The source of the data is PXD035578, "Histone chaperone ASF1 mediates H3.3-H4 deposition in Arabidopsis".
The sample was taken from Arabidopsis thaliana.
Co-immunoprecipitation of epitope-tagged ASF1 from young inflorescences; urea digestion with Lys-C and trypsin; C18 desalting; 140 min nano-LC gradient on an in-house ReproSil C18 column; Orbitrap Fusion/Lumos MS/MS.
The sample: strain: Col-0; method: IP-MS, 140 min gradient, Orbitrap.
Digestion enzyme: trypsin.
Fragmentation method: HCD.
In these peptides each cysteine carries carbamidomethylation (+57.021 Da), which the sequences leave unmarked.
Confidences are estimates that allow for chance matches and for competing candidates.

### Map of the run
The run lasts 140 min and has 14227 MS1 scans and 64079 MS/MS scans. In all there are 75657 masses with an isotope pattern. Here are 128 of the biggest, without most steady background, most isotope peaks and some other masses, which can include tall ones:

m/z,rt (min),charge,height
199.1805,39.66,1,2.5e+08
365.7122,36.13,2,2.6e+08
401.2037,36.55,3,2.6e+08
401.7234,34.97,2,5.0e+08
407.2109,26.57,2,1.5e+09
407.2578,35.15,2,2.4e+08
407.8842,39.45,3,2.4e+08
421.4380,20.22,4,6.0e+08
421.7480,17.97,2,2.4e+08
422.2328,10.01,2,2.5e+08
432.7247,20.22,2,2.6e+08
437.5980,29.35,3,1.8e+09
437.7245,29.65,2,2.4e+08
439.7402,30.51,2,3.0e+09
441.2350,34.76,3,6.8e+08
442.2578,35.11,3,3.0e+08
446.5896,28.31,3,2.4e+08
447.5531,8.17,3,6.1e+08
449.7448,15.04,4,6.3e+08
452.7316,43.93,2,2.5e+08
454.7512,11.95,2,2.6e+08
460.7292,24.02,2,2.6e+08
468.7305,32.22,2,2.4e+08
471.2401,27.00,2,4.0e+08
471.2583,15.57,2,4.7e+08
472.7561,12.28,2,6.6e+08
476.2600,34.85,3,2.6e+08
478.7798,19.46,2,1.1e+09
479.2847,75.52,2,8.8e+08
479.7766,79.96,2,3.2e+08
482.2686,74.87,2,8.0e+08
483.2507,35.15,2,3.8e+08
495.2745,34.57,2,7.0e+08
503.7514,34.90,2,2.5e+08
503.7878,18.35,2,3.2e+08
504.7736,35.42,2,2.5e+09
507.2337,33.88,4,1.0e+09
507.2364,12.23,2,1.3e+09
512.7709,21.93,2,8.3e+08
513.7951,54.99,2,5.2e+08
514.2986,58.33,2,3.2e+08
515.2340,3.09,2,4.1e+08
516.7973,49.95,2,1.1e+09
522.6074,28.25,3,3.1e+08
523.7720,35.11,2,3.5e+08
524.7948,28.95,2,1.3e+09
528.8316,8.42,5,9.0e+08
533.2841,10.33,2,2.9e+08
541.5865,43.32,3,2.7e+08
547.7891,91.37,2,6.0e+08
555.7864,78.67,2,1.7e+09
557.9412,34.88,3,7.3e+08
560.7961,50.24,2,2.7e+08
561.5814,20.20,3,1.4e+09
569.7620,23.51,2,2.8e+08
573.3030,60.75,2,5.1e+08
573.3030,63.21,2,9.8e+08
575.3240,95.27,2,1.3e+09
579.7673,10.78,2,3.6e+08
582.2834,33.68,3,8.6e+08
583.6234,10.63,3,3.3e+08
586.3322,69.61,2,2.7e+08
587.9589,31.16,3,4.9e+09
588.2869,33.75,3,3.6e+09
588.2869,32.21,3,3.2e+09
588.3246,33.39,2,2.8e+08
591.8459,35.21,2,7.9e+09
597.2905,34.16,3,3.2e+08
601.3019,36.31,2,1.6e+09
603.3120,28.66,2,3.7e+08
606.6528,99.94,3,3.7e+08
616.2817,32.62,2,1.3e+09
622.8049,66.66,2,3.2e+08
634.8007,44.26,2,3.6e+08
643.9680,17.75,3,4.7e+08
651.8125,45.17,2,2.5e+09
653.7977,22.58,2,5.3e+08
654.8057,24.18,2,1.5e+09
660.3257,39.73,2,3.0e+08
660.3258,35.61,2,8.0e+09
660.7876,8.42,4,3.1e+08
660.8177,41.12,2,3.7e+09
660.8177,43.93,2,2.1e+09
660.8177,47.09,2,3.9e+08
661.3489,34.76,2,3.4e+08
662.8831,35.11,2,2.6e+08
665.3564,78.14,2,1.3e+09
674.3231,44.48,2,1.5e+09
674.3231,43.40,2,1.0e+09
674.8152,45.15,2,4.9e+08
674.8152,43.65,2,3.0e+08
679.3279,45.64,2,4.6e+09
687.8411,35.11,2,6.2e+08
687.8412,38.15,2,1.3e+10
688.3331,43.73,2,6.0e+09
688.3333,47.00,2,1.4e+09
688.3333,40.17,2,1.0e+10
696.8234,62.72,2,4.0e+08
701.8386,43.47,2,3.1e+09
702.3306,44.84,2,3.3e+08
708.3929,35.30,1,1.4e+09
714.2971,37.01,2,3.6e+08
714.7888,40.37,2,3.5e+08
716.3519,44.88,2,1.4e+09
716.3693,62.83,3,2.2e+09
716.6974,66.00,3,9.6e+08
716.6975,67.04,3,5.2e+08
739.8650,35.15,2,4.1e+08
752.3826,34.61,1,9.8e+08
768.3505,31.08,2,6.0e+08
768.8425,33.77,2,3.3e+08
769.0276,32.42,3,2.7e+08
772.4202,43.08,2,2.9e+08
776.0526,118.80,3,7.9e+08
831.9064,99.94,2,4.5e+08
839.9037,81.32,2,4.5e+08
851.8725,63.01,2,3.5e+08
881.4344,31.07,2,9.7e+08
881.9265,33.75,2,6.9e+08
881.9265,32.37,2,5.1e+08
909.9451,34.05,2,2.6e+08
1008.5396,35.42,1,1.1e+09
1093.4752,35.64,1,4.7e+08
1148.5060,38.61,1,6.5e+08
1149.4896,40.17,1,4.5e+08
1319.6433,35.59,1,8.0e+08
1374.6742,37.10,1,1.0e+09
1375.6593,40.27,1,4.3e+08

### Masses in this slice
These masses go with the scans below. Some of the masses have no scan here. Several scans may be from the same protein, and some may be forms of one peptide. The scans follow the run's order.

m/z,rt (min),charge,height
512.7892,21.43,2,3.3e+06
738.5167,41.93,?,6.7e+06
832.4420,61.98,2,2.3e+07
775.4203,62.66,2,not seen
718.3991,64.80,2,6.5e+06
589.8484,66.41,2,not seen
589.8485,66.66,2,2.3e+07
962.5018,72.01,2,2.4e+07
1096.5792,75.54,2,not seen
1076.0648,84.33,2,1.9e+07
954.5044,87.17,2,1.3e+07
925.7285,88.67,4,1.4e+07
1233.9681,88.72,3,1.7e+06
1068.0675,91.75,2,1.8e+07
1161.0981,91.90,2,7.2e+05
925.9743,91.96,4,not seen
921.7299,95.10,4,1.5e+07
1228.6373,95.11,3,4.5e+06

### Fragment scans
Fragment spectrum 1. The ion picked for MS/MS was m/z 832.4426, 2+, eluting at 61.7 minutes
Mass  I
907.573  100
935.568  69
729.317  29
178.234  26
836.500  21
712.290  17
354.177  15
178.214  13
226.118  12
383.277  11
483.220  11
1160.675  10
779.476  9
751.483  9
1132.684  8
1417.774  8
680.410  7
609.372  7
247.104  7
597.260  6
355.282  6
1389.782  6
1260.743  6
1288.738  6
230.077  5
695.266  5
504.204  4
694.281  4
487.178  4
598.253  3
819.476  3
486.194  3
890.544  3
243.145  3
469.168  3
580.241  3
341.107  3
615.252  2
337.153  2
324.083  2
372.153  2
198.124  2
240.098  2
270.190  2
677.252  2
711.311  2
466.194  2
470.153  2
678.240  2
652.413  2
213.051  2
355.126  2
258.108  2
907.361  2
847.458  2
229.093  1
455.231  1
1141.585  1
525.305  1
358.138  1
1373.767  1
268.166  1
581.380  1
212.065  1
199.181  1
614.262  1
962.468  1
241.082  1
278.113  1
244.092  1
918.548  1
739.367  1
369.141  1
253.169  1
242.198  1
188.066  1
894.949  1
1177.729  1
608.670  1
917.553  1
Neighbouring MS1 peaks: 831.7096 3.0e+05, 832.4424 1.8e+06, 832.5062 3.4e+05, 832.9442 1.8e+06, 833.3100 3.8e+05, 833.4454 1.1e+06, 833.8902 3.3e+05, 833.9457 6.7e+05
Fragment assignments: 247.104 = y2 +NN, 504.204 = y4 +QE, 729.317 = y6 +PQ, 270.190 = b2 +RI, 383.277 = b3 +I, 609.372 = b5 +PE, 680.410 = b6 +A, 779.476 = b7 +V, 836.500 = b8 +G, 935.568 = b9 +V, 1160.675 = b11 +PQ, 1288.738 = b12 +Q, 1417.774 = b13 +E, 229.093 = y2-H2O, 230.077 = y2-NH3, 358.138 = y3-H2O, 486.194 = y4-H2O, 487.178 = y4-NH3, 711.311 = y6-H2O, 712.290 = y6-NH3, 253.169 = b2-NH3, 819.476 = b8-NH3, 917.553 = b9-H2O, 918.548 = b9-NH3, 242.198 = a2, 355.282 = a3, 581.380 = a5, 652.413 = a6, 751.483 = a7, 907.573 = a9, 1132.684 = a11, 1260.743 = a12, 1389.782 = a13, 198.124 = int PQ-CO, 226.118 = int PQ, 240.098 = int QE-H2O, 244.092 = int EN, 258.108 = int QE, 354.177 = int PQQ, 372.153 = int QEN, 483.220 = int PQQE, 597.260 = int PQQEN
Leading candidate: RIIPEAVGVPQQENN
Conf.: confident
Source protein: Protein HIRA (HIRA, Q9LXN4)

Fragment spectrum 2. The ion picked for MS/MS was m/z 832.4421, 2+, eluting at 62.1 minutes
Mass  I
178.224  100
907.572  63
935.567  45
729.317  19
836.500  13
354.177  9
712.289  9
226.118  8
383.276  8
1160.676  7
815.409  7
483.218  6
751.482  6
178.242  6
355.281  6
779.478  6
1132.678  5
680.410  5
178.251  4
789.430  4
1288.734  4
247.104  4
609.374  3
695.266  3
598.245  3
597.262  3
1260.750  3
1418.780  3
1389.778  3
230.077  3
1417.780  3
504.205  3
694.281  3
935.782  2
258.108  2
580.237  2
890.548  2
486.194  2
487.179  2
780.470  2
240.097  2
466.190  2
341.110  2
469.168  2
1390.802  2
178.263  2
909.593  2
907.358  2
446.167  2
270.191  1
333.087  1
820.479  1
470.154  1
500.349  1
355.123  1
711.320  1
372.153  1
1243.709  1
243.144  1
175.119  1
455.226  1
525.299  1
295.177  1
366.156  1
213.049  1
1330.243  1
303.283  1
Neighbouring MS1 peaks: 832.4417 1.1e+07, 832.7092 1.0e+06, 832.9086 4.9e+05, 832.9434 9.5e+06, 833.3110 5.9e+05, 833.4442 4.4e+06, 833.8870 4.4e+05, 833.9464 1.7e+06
The same precursor as scan 1 and at about the same time. Recurring here: that scan's b8, b9, b11, b12, b13, y2, y4 and y6.
Fragment assignments: 247.104 = y2 +NN, 504.205 = y4 +QE, 729.317 = y6 +PQ, 270.191 = b2 +RI, 383.276 = b3 +I, 609.374 = b5 +PE, 680.410 = b6 +A, 779.478 = b7 +V, 836.500 = b8 +G, 935.567 = b9 +V, 1160.676 = b11 +PQ, 1288.734 = b12 +Q, 1417.780 = b13 +E, 230.077 = y2-NH3, 486.194 = y4-H2O, 487.179 = y4-NH3, 712.289 = y6-NH3, 355.281 = a3, 751.482 = a7, 907.572 = a9, 1132.678 = a11, 1260.750 = a12, 1389.778 = a13, 354.177 = int PQQ, 372.153 = int QEN, 483.218 = int PQQE, 597.262 = int PQQEN, 1418.780 = b13 iso1
Leading candidate: RIIPEAVGVPQQENN
Conf.: confident
Source protein: Protein HIRA (HIRA, Q9LXN4)

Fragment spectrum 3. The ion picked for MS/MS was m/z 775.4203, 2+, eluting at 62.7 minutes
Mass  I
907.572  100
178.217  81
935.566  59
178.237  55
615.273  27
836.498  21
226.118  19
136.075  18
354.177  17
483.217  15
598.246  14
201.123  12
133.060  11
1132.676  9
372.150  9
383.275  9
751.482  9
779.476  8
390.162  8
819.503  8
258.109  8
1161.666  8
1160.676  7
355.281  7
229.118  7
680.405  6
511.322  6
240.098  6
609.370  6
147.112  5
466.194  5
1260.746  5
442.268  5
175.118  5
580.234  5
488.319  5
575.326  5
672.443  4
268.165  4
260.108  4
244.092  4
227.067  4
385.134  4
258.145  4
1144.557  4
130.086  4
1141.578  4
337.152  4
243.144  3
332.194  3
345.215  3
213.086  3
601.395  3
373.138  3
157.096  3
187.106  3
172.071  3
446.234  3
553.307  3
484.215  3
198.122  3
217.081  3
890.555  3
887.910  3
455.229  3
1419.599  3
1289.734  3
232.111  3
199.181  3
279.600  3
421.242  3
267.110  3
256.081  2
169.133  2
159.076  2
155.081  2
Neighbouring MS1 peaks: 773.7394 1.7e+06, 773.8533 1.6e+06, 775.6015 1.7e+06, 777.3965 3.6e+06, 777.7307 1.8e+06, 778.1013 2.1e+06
Relative to scan 2, this peptide measures about 114.04 Da lighter. Shared peaks include scan 2's b3, b5, b6, b7, b8, b9 and b11. Moved by the same mass: that scan's y2 to 133.060 (y1 here), y4 to 390.162 (y3 here), y6 to 615.273 (y5 here).
Fragment assignments: 133.060 = y1 +N, 390.162 = y3 +QE, 615.273 = y5 +PQ, 383.275 = b3 +RII, 609.370 = b5 +PE, 680.405 = b6 +A, 779.476 = b7 +V, 836.498 = b8 +G, 935.566 = b9 +V, 1160.676 = b11 +PQ, 244.092 = y2-H2O, 372.150 = y3-H2O, 373.138 = y3-NH3, 598.246 = y5-NH3, 355.281 = a3, 751.482 = a7, 907.572 = a9, 1132.676 = a11, 354.177 = int PQQ, 483.217 = int PQQE
Leading candidate: RIIPEAVGVPQQEN
Conf.: confident
Source protein: Protein HIRA (HIRA, Q9LXN4)

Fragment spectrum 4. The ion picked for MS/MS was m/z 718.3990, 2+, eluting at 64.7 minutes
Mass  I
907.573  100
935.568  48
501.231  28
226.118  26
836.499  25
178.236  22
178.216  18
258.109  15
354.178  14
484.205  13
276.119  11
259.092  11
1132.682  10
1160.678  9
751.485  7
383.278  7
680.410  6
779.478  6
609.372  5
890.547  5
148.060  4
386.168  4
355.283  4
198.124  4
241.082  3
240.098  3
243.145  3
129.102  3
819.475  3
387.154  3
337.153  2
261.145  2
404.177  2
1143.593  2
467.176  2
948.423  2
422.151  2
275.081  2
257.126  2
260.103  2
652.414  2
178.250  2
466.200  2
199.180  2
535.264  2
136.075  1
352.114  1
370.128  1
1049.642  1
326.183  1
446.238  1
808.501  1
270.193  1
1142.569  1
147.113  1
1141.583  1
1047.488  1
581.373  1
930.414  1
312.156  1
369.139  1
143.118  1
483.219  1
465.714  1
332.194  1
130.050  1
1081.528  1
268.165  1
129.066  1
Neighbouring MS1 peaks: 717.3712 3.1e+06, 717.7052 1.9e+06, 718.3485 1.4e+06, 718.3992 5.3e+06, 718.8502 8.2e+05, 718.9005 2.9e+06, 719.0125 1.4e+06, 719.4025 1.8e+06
Against scan 3, this peptide measures about 114.04 Da lighter. The peaks in common include scan 3's b3, b5, b6, b7, b8, b9 and b11. Moved by the same mass: that scan's y3 to 276.119 (y2 here), y5 to 501.231 (y4 here).
Fragment assignments: 148.060 = y1 +E, 276.119 = y2 +Q, 404.177 = y3 +Q, 501.231 = y4 +P, 270.193 = b2 +RI, 383.278 = b3 +I, 609.372 = b5 +PE, 680.410 = b6 +A, 779.478 = b7 +V, 836.499 = b8 +G, 935.568 = b9 +V, 1160.678 = b11 +PQ, 130.050 = y1-H2O, 258.109 = y2-H2O, 259.092 = y2-NH3, 386.168 = y3-H2O, 387.154 = y3-NH3, 483.219 = y4-H2O, 484.205 = y4-NH3, 332.194 = b6-NH3^2, 819.475 = b8-NH3, 355.283 = a3, 581.373 = a5, 652.414 = a6, 751.485 = a7, 808.501 = a8, 907.573 = a9, 1132.682 = a11, 198.124 = int PQ-CO, 226.118 = int PQ, 257.126 = int QQ, 354.178 = int PQQ
Leading candidate: RIIPEAVGVPQQE
Conf.: confident
Source protein: Protein HIRA (HIRA, Q9LXN4)

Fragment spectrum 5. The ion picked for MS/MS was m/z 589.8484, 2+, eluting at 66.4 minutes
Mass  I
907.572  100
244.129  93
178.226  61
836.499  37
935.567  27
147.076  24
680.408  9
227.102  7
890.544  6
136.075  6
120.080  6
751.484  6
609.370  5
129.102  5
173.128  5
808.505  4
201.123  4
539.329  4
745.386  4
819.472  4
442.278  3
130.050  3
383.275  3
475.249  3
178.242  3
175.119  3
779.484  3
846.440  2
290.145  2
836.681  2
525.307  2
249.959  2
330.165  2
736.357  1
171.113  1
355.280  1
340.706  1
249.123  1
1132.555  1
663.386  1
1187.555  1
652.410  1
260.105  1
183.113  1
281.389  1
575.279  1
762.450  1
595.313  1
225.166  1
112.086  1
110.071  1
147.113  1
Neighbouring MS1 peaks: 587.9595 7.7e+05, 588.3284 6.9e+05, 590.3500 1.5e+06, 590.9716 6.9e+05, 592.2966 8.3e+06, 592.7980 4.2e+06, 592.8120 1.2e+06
Compared with scan 4, this peptide measures about 257.10 Da lighter. Recurring here: scan 4's b3, b5, b6, b8 and b9. Shifted by that mass: that scan's y3 to 147.076 (y1 here), y4 to 244.129 (y2 here).
Fragment assignments: 147.076 = y1 +Q, 244.129 = y2 +P, 383.275 = b3 +RII, 609.370 = b5 +PE, 680.408 = b6 +A, 340.706 = b6^2, 836.499 = b8 +VG, 935.567 = b9 +V, 130.050 = y1-NH3, 227.102 = y2-NH3, 663.386 = b6-NH3, 762.450 = b7-NH3, 819.472 = b8-NH3, 355.280 = a3, 652.410 = a6, 808.505 = a8, 907.572 = a9, 171.113 = int AV, 112.086 = R-NH3 immonium
Leading candidate: RIIPEAVGVPQ
Conf.: confident
Source protein: Protein HIRA (HIRA, Q9LXN4)

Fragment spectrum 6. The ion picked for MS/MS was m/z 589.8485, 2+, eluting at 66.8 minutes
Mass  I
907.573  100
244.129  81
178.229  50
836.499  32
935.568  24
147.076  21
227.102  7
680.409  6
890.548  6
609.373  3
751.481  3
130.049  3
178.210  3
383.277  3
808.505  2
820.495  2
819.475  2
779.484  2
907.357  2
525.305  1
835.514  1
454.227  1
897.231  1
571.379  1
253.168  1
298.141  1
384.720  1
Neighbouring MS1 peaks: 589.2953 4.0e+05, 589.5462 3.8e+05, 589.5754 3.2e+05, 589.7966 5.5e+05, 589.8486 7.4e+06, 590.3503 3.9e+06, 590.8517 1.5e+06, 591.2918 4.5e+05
Same precursor as scan 5 and at about the same time. Recurring here: that scan's b3, b5, b6, b8, b9, y1 and y2.
Fragment assignments: 147.076 = y1 +Q, 244.129 = y2 +P, 383.277 = b3 +RII, 609.373 = b5 +PE, 680.409 = b6 +A, 779.484 = b7 +V, 836.499 = b8 +G, 935.568 = b9 +V, 130.049 = y1-NH3, 227.102 = y2-NH3, 253.168 = b2-NH3, 819.475 = b8-NH3, 751.481 = a7, 808.505 = a8, 907.573 = a9, 298.141 = int PEA, 454.227 = int PEAVG
Leading candidate: RIIPEAVGVPQ
Conf.: confident
Source protein: Protein HIRA (HIRA, Q9LXN4)

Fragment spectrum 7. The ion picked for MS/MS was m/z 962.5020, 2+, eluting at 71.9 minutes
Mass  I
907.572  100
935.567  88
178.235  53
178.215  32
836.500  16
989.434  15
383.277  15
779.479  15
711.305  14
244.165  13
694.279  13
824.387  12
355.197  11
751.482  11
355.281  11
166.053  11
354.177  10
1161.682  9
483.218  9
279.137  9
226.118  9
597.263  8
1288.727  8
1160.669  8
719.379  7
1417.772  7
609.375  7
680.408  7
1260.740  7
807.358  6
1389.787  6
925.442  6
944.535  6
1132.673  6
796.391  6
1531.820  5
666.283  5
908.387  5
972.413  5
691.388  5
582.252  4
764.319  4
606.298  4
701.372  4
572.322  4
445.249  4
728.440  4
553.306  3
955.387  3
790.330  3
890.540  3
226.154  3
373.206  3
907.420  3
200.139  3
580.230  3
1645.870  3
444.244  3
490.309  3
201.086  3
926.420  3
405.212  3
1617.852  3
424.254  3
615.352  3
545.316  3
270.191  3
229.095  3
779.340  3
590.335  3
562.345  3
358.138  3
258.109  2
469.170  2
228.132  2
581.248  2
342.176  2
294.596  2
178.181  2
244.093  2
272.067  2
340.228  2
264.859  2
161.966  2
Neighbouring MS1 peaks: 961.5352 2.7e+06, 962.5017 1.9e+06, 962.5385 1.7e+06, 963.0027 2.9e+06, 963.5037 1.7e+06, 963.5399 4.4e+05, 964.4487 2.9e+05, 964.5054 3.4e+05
Relative to scan 1, this peptide measures about 260.12 Da heavier. Recurring here: that scan's b5, b6, b7, b8, b9, b11, b12 and b13. Moved by the same mass: that scan's y4 to 764.319 (y6 here), y6 to 989.434 (y8 here).
Fragment assignments: 166.053 = y1 +M[+15.9949], 279.137 = y2 +I, 764.319 = y6, 989.434 = y8 +PQ, 270.191 = b2 +RI, 383.277 = b3 +I, 609.375 = b5 +PE, 680.408 = b6 +A, 779.479 = b7 +V, 836.500 = b8 +G, 935.567 = b9 +V, 1160.669 = b11 +PQ, 1288.727 = b12 +Q, 1417.772 = b13 +E, 1531.820 = b14 +N, 1645.870 = b15 +N, 925.442 = y8-CH4SO, 972.413 = y8-NH3, 572.322 = b11-NH3^2, 355.281 = a3, 751.482 = a7, 907.572 = a9, 1260.740 = a12, 1389.787 = a13, 228.132 = int AVG, 342.176 = int NNI, 354.177 = int PQQ, 358.138 = int ENN, 483.218 = int PQQE, 597.263 = int PQQEN, 711.305 = int PQQENN, 1161.682 = b11 iso1
Leading candidate: RIIPEAVGVPQQENNIM[+15.9949]
Conf.: confident
Source protein: Protein HIRA (HIRA, Q9LXN4)

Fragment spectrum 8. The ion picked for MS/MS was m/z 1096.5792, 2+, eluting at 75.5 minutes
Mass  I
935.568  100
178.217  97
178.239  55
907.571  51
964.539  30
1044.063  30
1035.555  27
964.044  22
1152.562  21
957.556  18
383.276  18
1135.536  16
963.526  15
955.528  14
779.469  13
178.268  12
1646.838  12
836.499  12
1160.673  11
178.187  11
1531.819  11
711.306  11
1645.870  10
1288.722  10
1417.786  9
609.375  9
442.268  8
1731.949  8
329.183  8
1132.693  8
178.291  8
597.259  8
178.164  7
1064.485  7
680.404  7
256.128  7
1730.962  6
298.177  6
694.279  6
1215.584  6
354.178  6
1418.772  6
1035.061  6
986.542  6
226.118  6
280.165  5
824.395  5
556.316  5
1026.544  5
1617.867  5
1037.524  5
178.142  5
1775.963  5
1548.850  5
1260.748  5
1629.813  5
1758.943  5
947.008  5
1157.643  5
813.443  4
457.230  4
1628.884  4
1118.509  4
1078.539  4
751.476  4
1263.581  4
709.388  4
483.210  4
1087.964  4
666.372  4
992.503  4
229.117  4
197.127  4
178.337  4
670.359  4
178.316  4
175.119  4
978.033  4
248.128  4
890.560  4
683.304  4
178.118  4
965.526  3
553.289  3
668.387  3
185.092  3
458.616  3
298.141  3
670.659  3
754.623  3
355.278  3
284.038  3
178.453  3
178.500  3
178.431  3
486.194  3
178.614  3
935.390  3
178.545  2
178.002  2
Compared with scan 1, the neutral mass is about 528.27 Da heavier. The peaks in common include scan 1's b5, b6, b7, b8, b9, b11, b12 and b13.
Fragment assignments: 383.276 = b3 +RII, 609.375 = b5 +PE, 680.404 = b6 +A, 779.469 = b7 +V, 836.499 = b8 +G, 935.568 = b9 +V, 1160.673 = b11 +PQ, 1288.722 = b12 +Q, 1417.786 = b13 +E, 709.388 = b13^2, 1531.819 = b14 +N, 1645.870 = b15 +N, 1758.943 = b16 +I, 355.278 = a3, 751.476 = a7, 907.571 = a9, 1617.867 = a15, 298.141 = int PEA, 354.178 = int PQQ, 486.194 = int QENN, 597.259 = int PQQEN, 711.306 = int PQQENN
Leading candidate: RIIPEAVGVPQQENNIMING
Conf.: confident
Source protein: Protein HIRA (HIRA, Q9LXN4)

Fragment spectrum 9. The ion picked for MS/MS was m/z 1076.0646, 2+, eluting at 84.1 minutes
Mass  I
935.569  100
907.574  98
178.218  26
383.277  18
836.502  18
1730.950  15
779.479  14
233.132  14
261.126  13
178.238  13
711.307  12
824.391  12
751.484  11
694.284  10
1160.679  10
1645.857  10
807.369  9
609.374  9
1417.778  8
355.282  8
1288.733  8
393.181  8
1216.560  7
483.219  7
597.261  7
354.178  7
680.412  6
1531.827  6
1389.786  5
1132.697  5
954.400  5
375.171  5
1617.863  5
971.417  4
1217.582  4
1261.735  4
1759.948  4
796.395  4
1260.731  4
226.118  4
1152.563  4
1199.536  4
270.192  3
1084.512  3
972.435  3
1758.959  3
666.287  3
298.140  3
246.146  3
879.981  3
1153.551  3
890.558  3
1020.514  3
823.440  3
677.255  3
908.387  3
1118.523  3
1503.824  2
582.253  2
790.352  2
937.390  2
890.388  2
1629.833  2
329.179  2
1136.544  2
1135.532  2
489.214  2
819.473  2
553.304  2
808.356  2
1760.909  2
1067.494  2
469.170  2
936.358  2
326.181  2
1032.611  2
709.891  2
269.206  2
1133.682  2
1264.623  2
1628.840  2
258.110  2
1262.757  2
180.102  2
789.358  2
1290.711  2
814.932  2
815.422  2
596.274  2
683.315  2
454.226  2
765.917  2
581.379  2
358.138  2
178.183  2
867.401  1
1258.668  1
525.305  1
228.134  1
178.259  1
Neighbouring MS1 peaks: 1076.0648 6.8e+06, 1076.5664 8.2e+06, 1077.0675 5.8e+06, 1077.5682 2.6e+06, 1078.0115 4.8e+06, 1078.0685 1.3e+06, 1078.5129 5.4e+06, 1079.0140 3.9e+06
Against scan 7, this peptide measures about 227.13 Da heavier. The peaks in common include scan 7's b7, b8, b9, b11, b12, b13, b14 and b15. Moved by the same mass: scan 7's y1 to 393.181 (y3 here), y8 to 1216.560 (y10 here).
Fragment assignments: 246.146 = y2 +IN, 393.181 = y3 +M[+15.9949], 1216.560 = y10, 270.192 = b2 +RI, 383.277 = b3 +I, 609.374 = b5 +PE, 680.412 = b6 +A, 779.479 = b7 +V, 836.502 = b8 +G, 935.569 = b9 +V, 1032.611 = b10 +P, 1160.679 = b11 +Q, 1288.733 = b12 +Q, 1417.778 = b13 +E, 1531.827 = b14 +N, 1645.857 = b15 +N, 823.440 = b15^2, 1758.959 = b16 +I, 879.981 = b16^2, 228.134 = y2-H2O, 375.171 = y3-H2O, 1152.563 = y10-CH4SO, 1199.536 = y10-NH3, 819.473 = b8-NH3, 1628.840 = b15-NH3, 814.932 = b15-NH3^2, 355.282 = a3, 581.379 = a5, 751.484 = a7, 907.574 = a9, 1389.786 = a13, 1503.824 = a14, 1617.863 = a15, 1730.950 = a16, 298.140 = int PEA, 354.178 = int PQQ, 358.138 = int ENN, 483.219 = int PQQE, 489.214 = int NNIM[+15.9949], 597.261 = int PQQEN, 711.307 = int PQQENN, 1629.833 = b15-NH3 iso1, 1759.948 = b16 iso1
Leading candidate: RIIPEAVGVPQQENNIM[+15.9949]IN
Conf.: confident
Source protein: Protein HIRA (HIRA, Q9LXN4)

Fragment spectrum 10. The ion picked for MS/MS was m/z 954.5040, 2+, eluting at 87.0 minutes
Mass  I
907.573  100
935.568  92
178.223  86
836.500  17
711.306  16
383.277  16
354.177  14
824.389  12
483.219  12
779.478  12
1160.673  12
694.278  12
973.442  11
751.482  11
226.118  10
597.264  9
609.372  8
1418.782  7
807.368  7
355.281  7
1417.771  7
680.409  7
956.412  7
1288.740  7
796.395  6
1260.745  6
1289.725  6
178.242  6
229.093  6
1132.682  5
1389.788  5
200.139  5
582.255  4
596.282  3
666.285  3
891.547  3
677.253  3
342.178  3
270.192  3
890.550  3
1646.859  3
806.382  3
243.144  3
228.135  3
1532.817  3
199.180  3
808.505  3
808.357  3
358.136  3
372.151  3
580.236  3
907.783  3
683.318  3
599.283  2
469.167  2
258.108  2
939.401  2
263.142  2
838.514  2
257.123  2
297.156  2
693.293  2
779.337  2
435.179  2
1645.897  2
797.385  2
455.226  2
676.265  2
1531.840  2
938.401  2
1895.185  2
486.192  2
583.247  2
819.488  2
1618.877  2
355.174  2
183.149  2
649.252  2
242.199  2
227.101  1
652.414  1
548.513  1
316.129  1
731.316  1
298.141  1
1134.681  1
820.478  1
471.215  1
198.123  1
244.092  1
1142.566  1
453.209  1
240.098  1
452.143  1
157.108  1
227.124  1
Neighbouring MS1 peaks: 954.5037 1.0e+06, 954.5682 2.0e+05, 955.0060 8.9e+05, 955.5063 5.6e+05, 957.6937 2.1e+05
Compared with scan 7, the neutral mass is about 16.00 Da lighter. Recurring here: that scan's b5, b6, b7, b8, b9, b11, b12 and b13. Moved by the same mass: that scan's y2 to 263.142, y8 to 973.442.
Fragment assignments: 263.142 = y2 +IM, 973.442 = y8, 270.192 = b2 +RI, 383.277 = b3 +I, 609.372 = b5 +PE, 680.409 = b6 +A, 779.478 = b7 +V, 836.500 = b8 +G, 935.568 = b9 +V, 1160.673 = b11 +PQ, 1288.740 = b12 +Q, 1417.771 = b13 +E, 956.412 = y8-NH3, 242.199 = a2, 355.281 = a3, 652.414 = a6, 751.482 = a7, 808.505 = a8, 907.573 = a9, 1132.682 = a11, 1260.745 = a12, 1389.788 = a13, 228.135 = int AVG, 298.141 = int PEA, 342.178 = int NNI, 354.177 = int PQQ, 358.136 = int ENN, 372.151 = int QEN, 483.219 = int PQQE, 486.192 = int QENN, 597.264 = int PQQEN, 711.306 = int PQQENN, 1418.782 = b13 iso1
Leading candidate: RIIPEAVGVPQQENNIM
Conf.: confident
Source protein: Protein HIRA (HIRA, Q9LXN4)

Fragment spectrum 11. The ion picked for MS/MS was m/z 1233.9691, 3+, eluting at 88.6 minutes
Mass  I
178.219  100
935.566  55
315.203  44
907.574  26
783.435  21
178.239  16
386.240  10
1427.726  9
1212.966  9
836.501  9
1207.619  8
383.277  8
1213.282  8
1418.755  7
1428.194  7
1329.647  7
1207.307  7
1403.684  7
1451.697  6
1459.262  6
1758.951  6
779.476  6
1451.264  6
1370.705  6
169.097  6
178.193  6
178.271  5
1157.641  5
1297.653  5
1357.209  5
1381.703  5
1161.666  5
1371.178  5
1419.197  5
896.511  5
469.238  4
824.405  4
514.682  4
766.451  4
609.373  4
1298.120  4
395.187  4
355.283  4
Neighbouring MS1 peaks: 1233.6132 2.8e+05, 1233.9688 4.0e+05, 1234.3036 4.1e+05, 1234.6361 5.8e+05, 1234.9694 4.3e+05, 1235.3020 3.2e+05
Compared with scan 9, the neutral mass is about 1548.77 Da heavier. Shared peaks include that scan's b3, b5, b7, b8, b9 and b16.
Fragment assignments: 315.203 = y3 +PAK, 386.240 = y4 +A, 783.435 = y9, 896.511 = y10 +L, 1157.641 = y12 +NF, 383.277 = b3 +RII, 609.373 = b5 +PE, 779.476 = b7 +AV, 836.501 = b8 +G, 935.566 = b9 +V, 1758.951 = b16, 355.283 = a3, 907.574 = a9, 469.238 = int PASAAA
Leading candidate: RIIPEAVGVPQQENNIM[+15.9949]INGESHNFLPASAAAPAK
Conf.: probable
Source protein: Protein HIRA (HIRA, Q9LXN4)

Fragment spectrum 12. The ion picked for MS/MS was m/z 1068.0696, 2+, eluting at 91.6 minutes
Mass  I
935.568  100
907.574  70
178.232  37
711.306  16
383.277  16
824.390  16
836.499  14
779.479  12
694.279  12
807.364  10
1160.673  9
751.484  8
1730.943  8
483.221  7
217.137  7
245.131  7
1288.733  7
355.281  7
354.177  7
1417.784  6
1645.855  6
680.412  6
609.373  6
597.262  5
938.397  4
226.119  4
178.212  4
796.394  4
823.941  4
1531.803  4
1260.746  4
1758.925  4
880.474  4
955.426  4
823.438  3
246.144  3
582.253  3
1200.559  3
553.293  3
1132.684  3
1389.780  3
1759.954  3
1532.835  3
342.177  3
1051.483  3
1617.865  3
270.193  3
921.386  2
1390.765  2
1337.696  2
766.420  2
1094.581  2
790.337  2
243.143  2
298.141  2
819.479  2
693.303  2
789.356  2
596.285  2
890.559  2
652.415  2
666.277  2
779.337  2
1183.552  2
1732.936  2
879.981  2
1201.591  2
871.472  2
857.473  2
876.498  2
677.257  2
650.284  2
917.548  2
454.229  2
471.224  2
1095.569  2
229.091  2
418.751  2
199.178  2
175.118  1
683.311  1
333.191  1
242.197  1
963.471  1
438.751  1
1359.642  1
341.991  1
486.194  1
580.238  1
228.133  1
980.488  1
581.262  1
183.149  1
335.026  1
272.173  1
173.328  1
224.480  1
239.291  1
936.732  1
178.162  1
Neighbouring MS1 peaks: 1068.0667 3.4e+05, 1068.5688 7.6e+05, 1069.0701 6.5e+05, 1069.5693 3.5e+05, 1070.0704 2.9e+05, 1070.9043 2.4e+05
Relative to scan 9, this peptide measures about 15.99 Da lighter. Recurring here: that scan's b12, b13, b14, b15, b15^2, b16, b16^2 and y2. Moved by the same mass: scan 9's y10 to 1200.559.
Fragment assignments: 246.144 = y2 +IN, 1200.559 = y10, 270.193 = b2 +RI, 383.277 = b3 +I, 609.373 = b5 +PE, 680.412 = b6 +A, 779.479 = b7 +V, 836.499 = b8 +G, 935.568 = b9 +V, 1160.673 = b11 +PQ, 1288.733 = b12 +Q, 1417.784 = b13 +E, 1531.803 = b14 +N, 766.420 = b14^2, 1645.855 = b15 +N, 823.438 = b15^2, 1758.925 = b16 +I, 879.981 = b16^2, 228.133 = y2-H2O, 1183.552 = y10-NH3, 819.479 = b8-NH3, 917.548 = b9-H2O, 871.472 = b16-NH3^2, 242.197 = a2, 355.281 = a3, 652.415 = a6, 751.484 = a7, 907.574 = a9, 1132.684 = a11, 1260.746 = a12, 1389.780 = a13, 1617.865 = a15, 298.141 = int PEA, 342.177 = int NNI, 354.177 = int PQQ, 454.229 = int PEAVG, 483.221 = int PQQE, 486.194 = int QENN, 597.262 = int PQQEN, 711.306 = int PQQENN, 823.941 = b15^2 iso1
Leading candidate: RIIPEAVGVPQQENNIMIN
Conf.: confident
Source protein: Protein HIRA (HIRA, Q9LXN4)

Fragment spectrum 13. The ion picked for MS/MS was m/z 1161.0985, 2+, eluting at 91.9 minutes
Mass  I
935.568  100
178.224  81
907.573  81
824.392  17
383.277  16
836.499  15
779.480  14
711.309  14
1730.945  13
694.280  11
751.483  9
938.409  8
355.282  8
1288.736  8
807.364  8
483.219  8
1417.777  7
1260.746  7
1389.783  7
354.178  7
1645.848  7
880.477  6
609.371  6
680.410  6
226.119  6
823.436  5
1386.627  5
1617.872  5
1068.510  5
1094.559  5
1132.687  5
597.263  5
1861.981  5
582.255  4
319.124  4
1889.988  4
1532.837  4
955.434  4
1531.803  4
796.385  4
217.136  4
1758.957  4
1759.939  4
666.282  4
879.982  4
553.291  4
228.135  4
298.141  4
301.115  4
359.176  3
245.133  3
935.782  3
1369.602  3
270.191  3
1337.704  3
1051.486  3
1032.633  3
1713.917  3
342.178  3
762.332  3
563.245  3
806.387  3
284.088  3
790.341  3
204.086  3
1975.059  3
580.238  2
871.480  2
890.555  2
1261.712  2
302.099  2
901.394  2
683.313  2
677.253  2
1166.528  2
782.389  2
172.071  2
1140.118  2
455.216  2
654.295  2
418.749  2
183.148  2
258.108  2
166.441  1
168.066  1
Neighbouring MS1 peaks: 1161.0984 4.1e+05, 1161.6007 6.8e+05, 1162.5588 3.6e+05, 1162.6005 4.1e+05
Relative to scan 8, this peptide measures about 129.04 Da heavier. Shared peaks include that scan's b7, b8, b9, b12, b13, b14, b15 and b16.
Fragment assignments: 319.124 = y3 +NGE, 563.245 = y5 +MI, 1386.627 = y12, 270.191 = b2 +RI, 383.277 = b3 +I, 609.371 = b5 +PE, 680.410 = b6 +A, 779.480 = b7 +V, 836.499 = b8 +G, 935.568 = b9 +V, 1032.633 = b10 +P, 1288.736 = b12 +QQ, 1417.777 = b13 +E, 1531.803 = b14 +N, 1645.848 = b15 +N, 823.436 = b15^2, 1758.957 = b16 +I, 879.982 = b16^2, 1889.988 = b17 +M, 301.115 = y3-H2O, 302.099 = y3-NH3, 1369.602 = y12-NH3, 355.282 = a3, 751.483 = a7, 907.573 = a9, 1260.746 = a12, 1389.783 = a13, 1617.872 = a15, 1730.945 = a16, 228.135 = int AVG, 298.141 = int PEA, 342.178 = int NNI, 354.178 = int PQQ, 359.176 = int NIM, 483.219 = int PQQE, 597.263 = int PQQEN, 711.309 = int PQQENN, 880.477 = b16^2 iso1
Leading candidate: RIIPEAVGVPQQENNIMINGE
Conf.: confident
Source protein: Protein HIRA (HIRA, Q9LXN4)

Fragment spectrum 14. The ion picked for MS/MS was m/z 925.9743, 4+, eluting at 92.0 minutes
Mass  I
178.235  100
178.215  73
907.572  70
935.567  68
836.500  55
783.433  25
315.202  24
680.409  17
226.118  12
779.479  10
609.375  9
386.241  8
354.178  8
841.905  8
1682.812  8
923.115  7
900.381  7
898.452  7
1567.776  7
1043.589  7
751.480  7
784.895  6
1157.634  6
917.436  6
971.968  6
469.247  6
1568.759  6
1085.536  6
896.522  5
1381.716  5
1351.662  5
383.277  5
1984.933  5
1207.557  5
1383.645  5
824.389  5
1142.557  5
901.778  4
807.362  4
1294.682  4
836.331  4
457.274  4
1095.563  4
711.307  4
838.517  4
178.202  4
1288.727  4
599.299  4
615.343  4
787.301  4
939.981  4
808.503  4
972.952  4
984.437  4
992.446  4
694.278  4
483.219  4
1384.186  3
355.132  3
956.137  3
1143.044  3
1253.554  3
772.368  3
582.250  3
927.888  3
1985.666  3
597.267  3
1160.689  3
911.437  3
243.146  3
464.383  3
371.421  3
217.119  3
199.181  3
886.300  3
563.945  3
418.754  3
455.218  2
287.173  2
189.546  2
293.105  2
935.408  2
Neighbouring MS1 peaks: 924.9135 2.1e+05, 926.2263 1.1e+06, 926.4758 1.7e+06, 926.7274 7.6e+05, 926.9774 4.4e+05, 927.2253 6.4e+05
Relative to scan 11, this peptide measures about 0.98 Da heavier. The peaks in common include scan 11's b7, b8, b9, y3, y4, y9, y10 and y12.
Fragment assignments: 315.202 = y3 +PAK, 386.241 = y4 +A, 457.274 = y5 +A, 615.343 = y7 +SA, 783.433 = y9 +PA, 896.522 = y10 +L, 1043.589 = y11 +F, 1157.634 = y12 +N, 1294.682 = y13 +H, 1381.716 = y14 +S, 1567.776 = y16 +GE, 1682.812 = y17 +N[+0.9840], 841.905 = y17^2, 898.452 = y18^2 +I, 599.299 = y18^3, 971.968 = y19^2 +M[+15.9949], 1085.536 = y21^2 +NI, 1142.557 = y22^2 +N, 1383.645 = y26^2, 383.277 = b3 +RII, 609.375 = b5 +PE, 680.409 = b6 +A, 779.479 = b7 +V, 836.500 = b8 +G, 418.754 = b8^2, 935.567 = b9 +V, 1160.689 = b11 +PQ, 1288.727 = b12 +Q, 1351.662 = y26-CH4SO^2, 751.480 = a7, 808.503 = a8, 907.572 = a9, 226.118 = int PQ, 354.178 = int PQQ, 483.219 = int PQQE, 711.307 = int PQQENN
Leading candidate: RIIPEAVGVPQQENNIM[+15.9949]IN[+0.9840]GESHNFLPASAAAPAK
Conf.: likely
Source protein: Protein HIRA (HIRA, Q9LXN4), if the peptide is right

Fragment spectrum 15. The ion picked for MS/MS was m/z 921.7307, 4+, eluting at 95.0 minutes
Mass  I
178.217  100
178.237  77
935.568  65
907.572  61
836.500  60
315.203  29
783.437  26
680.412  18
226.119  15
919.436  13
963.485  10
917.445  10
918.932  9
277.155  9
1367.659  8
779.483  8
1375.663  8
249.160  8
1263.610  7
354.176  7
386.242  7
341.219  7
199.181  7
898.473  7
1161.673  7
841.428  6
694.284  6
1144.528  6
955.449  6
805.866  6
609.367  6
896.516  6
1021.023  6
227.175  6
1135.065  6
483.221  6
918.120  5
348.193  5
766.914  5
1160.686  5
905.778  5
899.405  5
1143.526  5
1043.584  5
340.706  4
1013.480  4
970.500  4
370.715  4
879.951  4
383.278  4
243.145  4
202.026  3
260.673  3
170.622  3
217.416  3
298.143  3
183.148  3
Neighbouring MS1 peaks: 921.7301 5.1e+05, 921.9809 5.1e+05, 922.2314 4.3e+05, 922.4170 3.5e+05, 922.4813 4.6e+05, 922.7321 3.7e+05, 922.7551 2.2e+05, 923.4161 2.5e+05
Against scan 11, the neutral mass is about 15.99 Da lighter. Shared peaks include that scan's b5, b7, b8, b9, y3, y4, y9 and y10.
Fragment assignments: 315.203 = y3 +PAK, 386.242 = y4 +A, 783.437 = y9, 896.516 = y10 +L, 1043.584 = y11 +F, 841.428 = y17^2, 963.485 = y19^2 +MI, 383.278 = b3 +RII, 609.367 = b5 +PE, 680.412 = b6 +A, 340.706 = b6^2, 779.483 = b7 +V, 836.500 = b8 +G, 935.568 = b9 +V, 1160.686 = b11 +PQ, 907.572 = a9, 354.176 = int PQQ, 483.221 = int PQQE
Leading candidate: RIIPEAVGVPQQENNIMINGESHNFLPASAAAPAK
Conf.: probable
Source protein: Protein HIRA (HIRA, Q9LXN4)

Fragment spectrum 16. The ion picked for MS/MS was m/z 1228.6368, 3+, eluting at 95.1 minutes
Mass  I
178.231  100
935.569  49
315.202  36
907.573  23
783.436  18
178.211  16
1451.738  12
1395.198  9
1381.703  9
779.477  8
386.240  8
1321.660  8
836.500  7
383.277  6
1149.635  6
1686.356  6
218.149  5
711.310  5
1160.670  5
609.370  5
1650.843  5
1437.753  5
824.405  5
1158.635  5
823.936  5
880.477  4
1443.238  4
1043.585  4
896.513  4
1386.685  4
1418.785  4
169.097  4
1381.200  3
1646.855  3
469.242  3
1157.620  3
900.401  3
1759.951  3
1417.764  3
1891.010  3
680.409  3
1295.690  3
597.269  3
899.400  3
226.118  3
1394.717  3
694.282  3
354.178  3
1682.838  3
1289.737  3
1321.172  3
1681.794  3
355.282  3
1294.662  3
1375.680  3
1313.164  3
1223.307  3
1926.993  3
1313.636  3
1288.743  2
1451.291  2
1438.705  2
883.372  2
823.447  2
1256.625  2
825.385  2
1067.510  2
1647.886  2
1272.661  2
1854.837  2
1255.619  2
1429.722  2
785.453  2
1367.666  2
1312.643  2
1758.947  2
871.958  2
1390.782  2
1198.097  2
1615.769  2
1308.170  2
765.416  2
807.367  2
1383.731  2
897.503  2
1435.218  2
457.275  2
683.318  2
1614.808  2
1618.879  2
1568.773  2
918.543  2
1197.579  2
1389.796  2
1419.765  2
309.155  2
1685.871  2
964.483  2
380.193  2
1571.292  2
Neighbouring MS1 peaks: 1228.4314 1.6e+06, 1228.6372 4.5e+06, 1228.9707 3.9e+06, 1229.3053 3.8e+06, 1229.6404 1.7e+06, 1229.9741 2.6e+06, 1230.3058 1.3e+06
Same neutral mass as scan 15, in a different charge state and at about the same time. The peaks in common include that scan's b8, b9, b11, y3, y4, y9, y10 and y11.
Fragment assignments: 218.149 = y2 +AK, 315.202 = y3 +P, 386.240 = y4 +A, 457.275 = y5 +A, 783.436 = y9, 896.513 = y10 +L, 1043.585 = y11 +F, 1157.620 = y12 +N, 1381.703 = y14 +SH, 383.277 = b3 +RII, 609.370 = b5 +PE, 680.409 = b6 +A, 779.477 = b7 +V, 836.500 = b8 +G, 935.569 = b9 +V, 1160.670 = b11 +PQ, 1288.743 = b12 +Q, 1417.764 = b13 +E, 823.447 = b15^2 +NN, 1758.947 = b16 +I, 1321.172 = b24^2, 1394.717 = b25^2 +F, 765.416 = y9-H2O, 918.543 = b9-NH3, 1255.619 = b23-NH3^2, 1312.643 = b24-NH3^2, 355.282 = a3, 907.573 = a9, 354.178 = int PQQ, 469.242 = int PASAAA, 711.310 = int PQQENN, 1289.737 = b12 iso1, 1759.951 = b16 iso1
Leading candidate: RIIPEAVGVPQQENNIMINGESHNFLPASAAAPAK
Conf.: confident
Source protein: Protein HIRA (HIRA, Q9LXN4)

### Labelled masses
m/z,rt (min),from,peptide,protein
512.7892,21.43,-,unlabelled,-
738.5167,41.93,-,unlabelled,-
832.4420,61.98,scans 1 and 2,RIIPEAVGVPQQENN,HIRA
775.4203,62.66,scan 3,RIIPEAVGVPQQEN,HIRA
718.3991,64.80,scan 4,RIIPEAVGVPQQE,HIRA
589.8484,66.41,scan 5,RIIPEAVGVPQ,HIRA
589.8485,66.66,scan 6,RIIPEAVGVPQ,HIRA
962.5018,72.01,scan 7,RIIPEAVGVPQQENNIM[+15.9949],HIRA
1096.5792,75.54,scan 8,RIIPEAVGVPQQENNIMING,HIRA
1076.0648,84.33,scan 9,RIIPEAVGVPQQENNIM[+15.9949]IN,HIRA
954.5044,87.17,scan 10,RIIPEAVGVPQQENNIM,HIRA
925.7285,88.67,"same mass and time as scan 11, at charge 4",RIIPEAVGVPQQENNIM[+15.9949]INGESHNFLPASAAAPAK,HIRA
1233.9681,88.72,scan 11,RIIPEAVGVPQQENNIM[+15.9949]INGESHNFLPASAAAPAK,HIRA
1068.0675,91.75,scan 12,RIIPEAVGVPQQENNIMIN,HIRA
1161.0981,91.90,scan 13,RIIPEAVGVPQQENNIMINGE,HIRA
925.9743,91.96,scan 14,RIIPEAVGVPQQENNIM[+15.9949]IN[+0.9840]GESHNFLPASAAAPAK (uncertain),"HIRA, if the peptide is right"
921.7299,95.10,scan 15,RIIPEAVGVPQQENNIMINGESHNFLPASAAAPAK,HIRA
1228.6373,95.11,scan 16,RIIPEAVGVPQQENNIMINGESHNFLPASAAAPAK,HIRA

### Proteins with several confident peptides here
- Scans 1, 2, 3, 4, 5, 6, 7, 8, 9, 10, 11, 12, 13, 15 and 16: 9 peptides of Protein HIRA (HIRA, Q9LXN4). These scans cover residues 486-520 of its 1024 residues. Scan 14 may belong here too.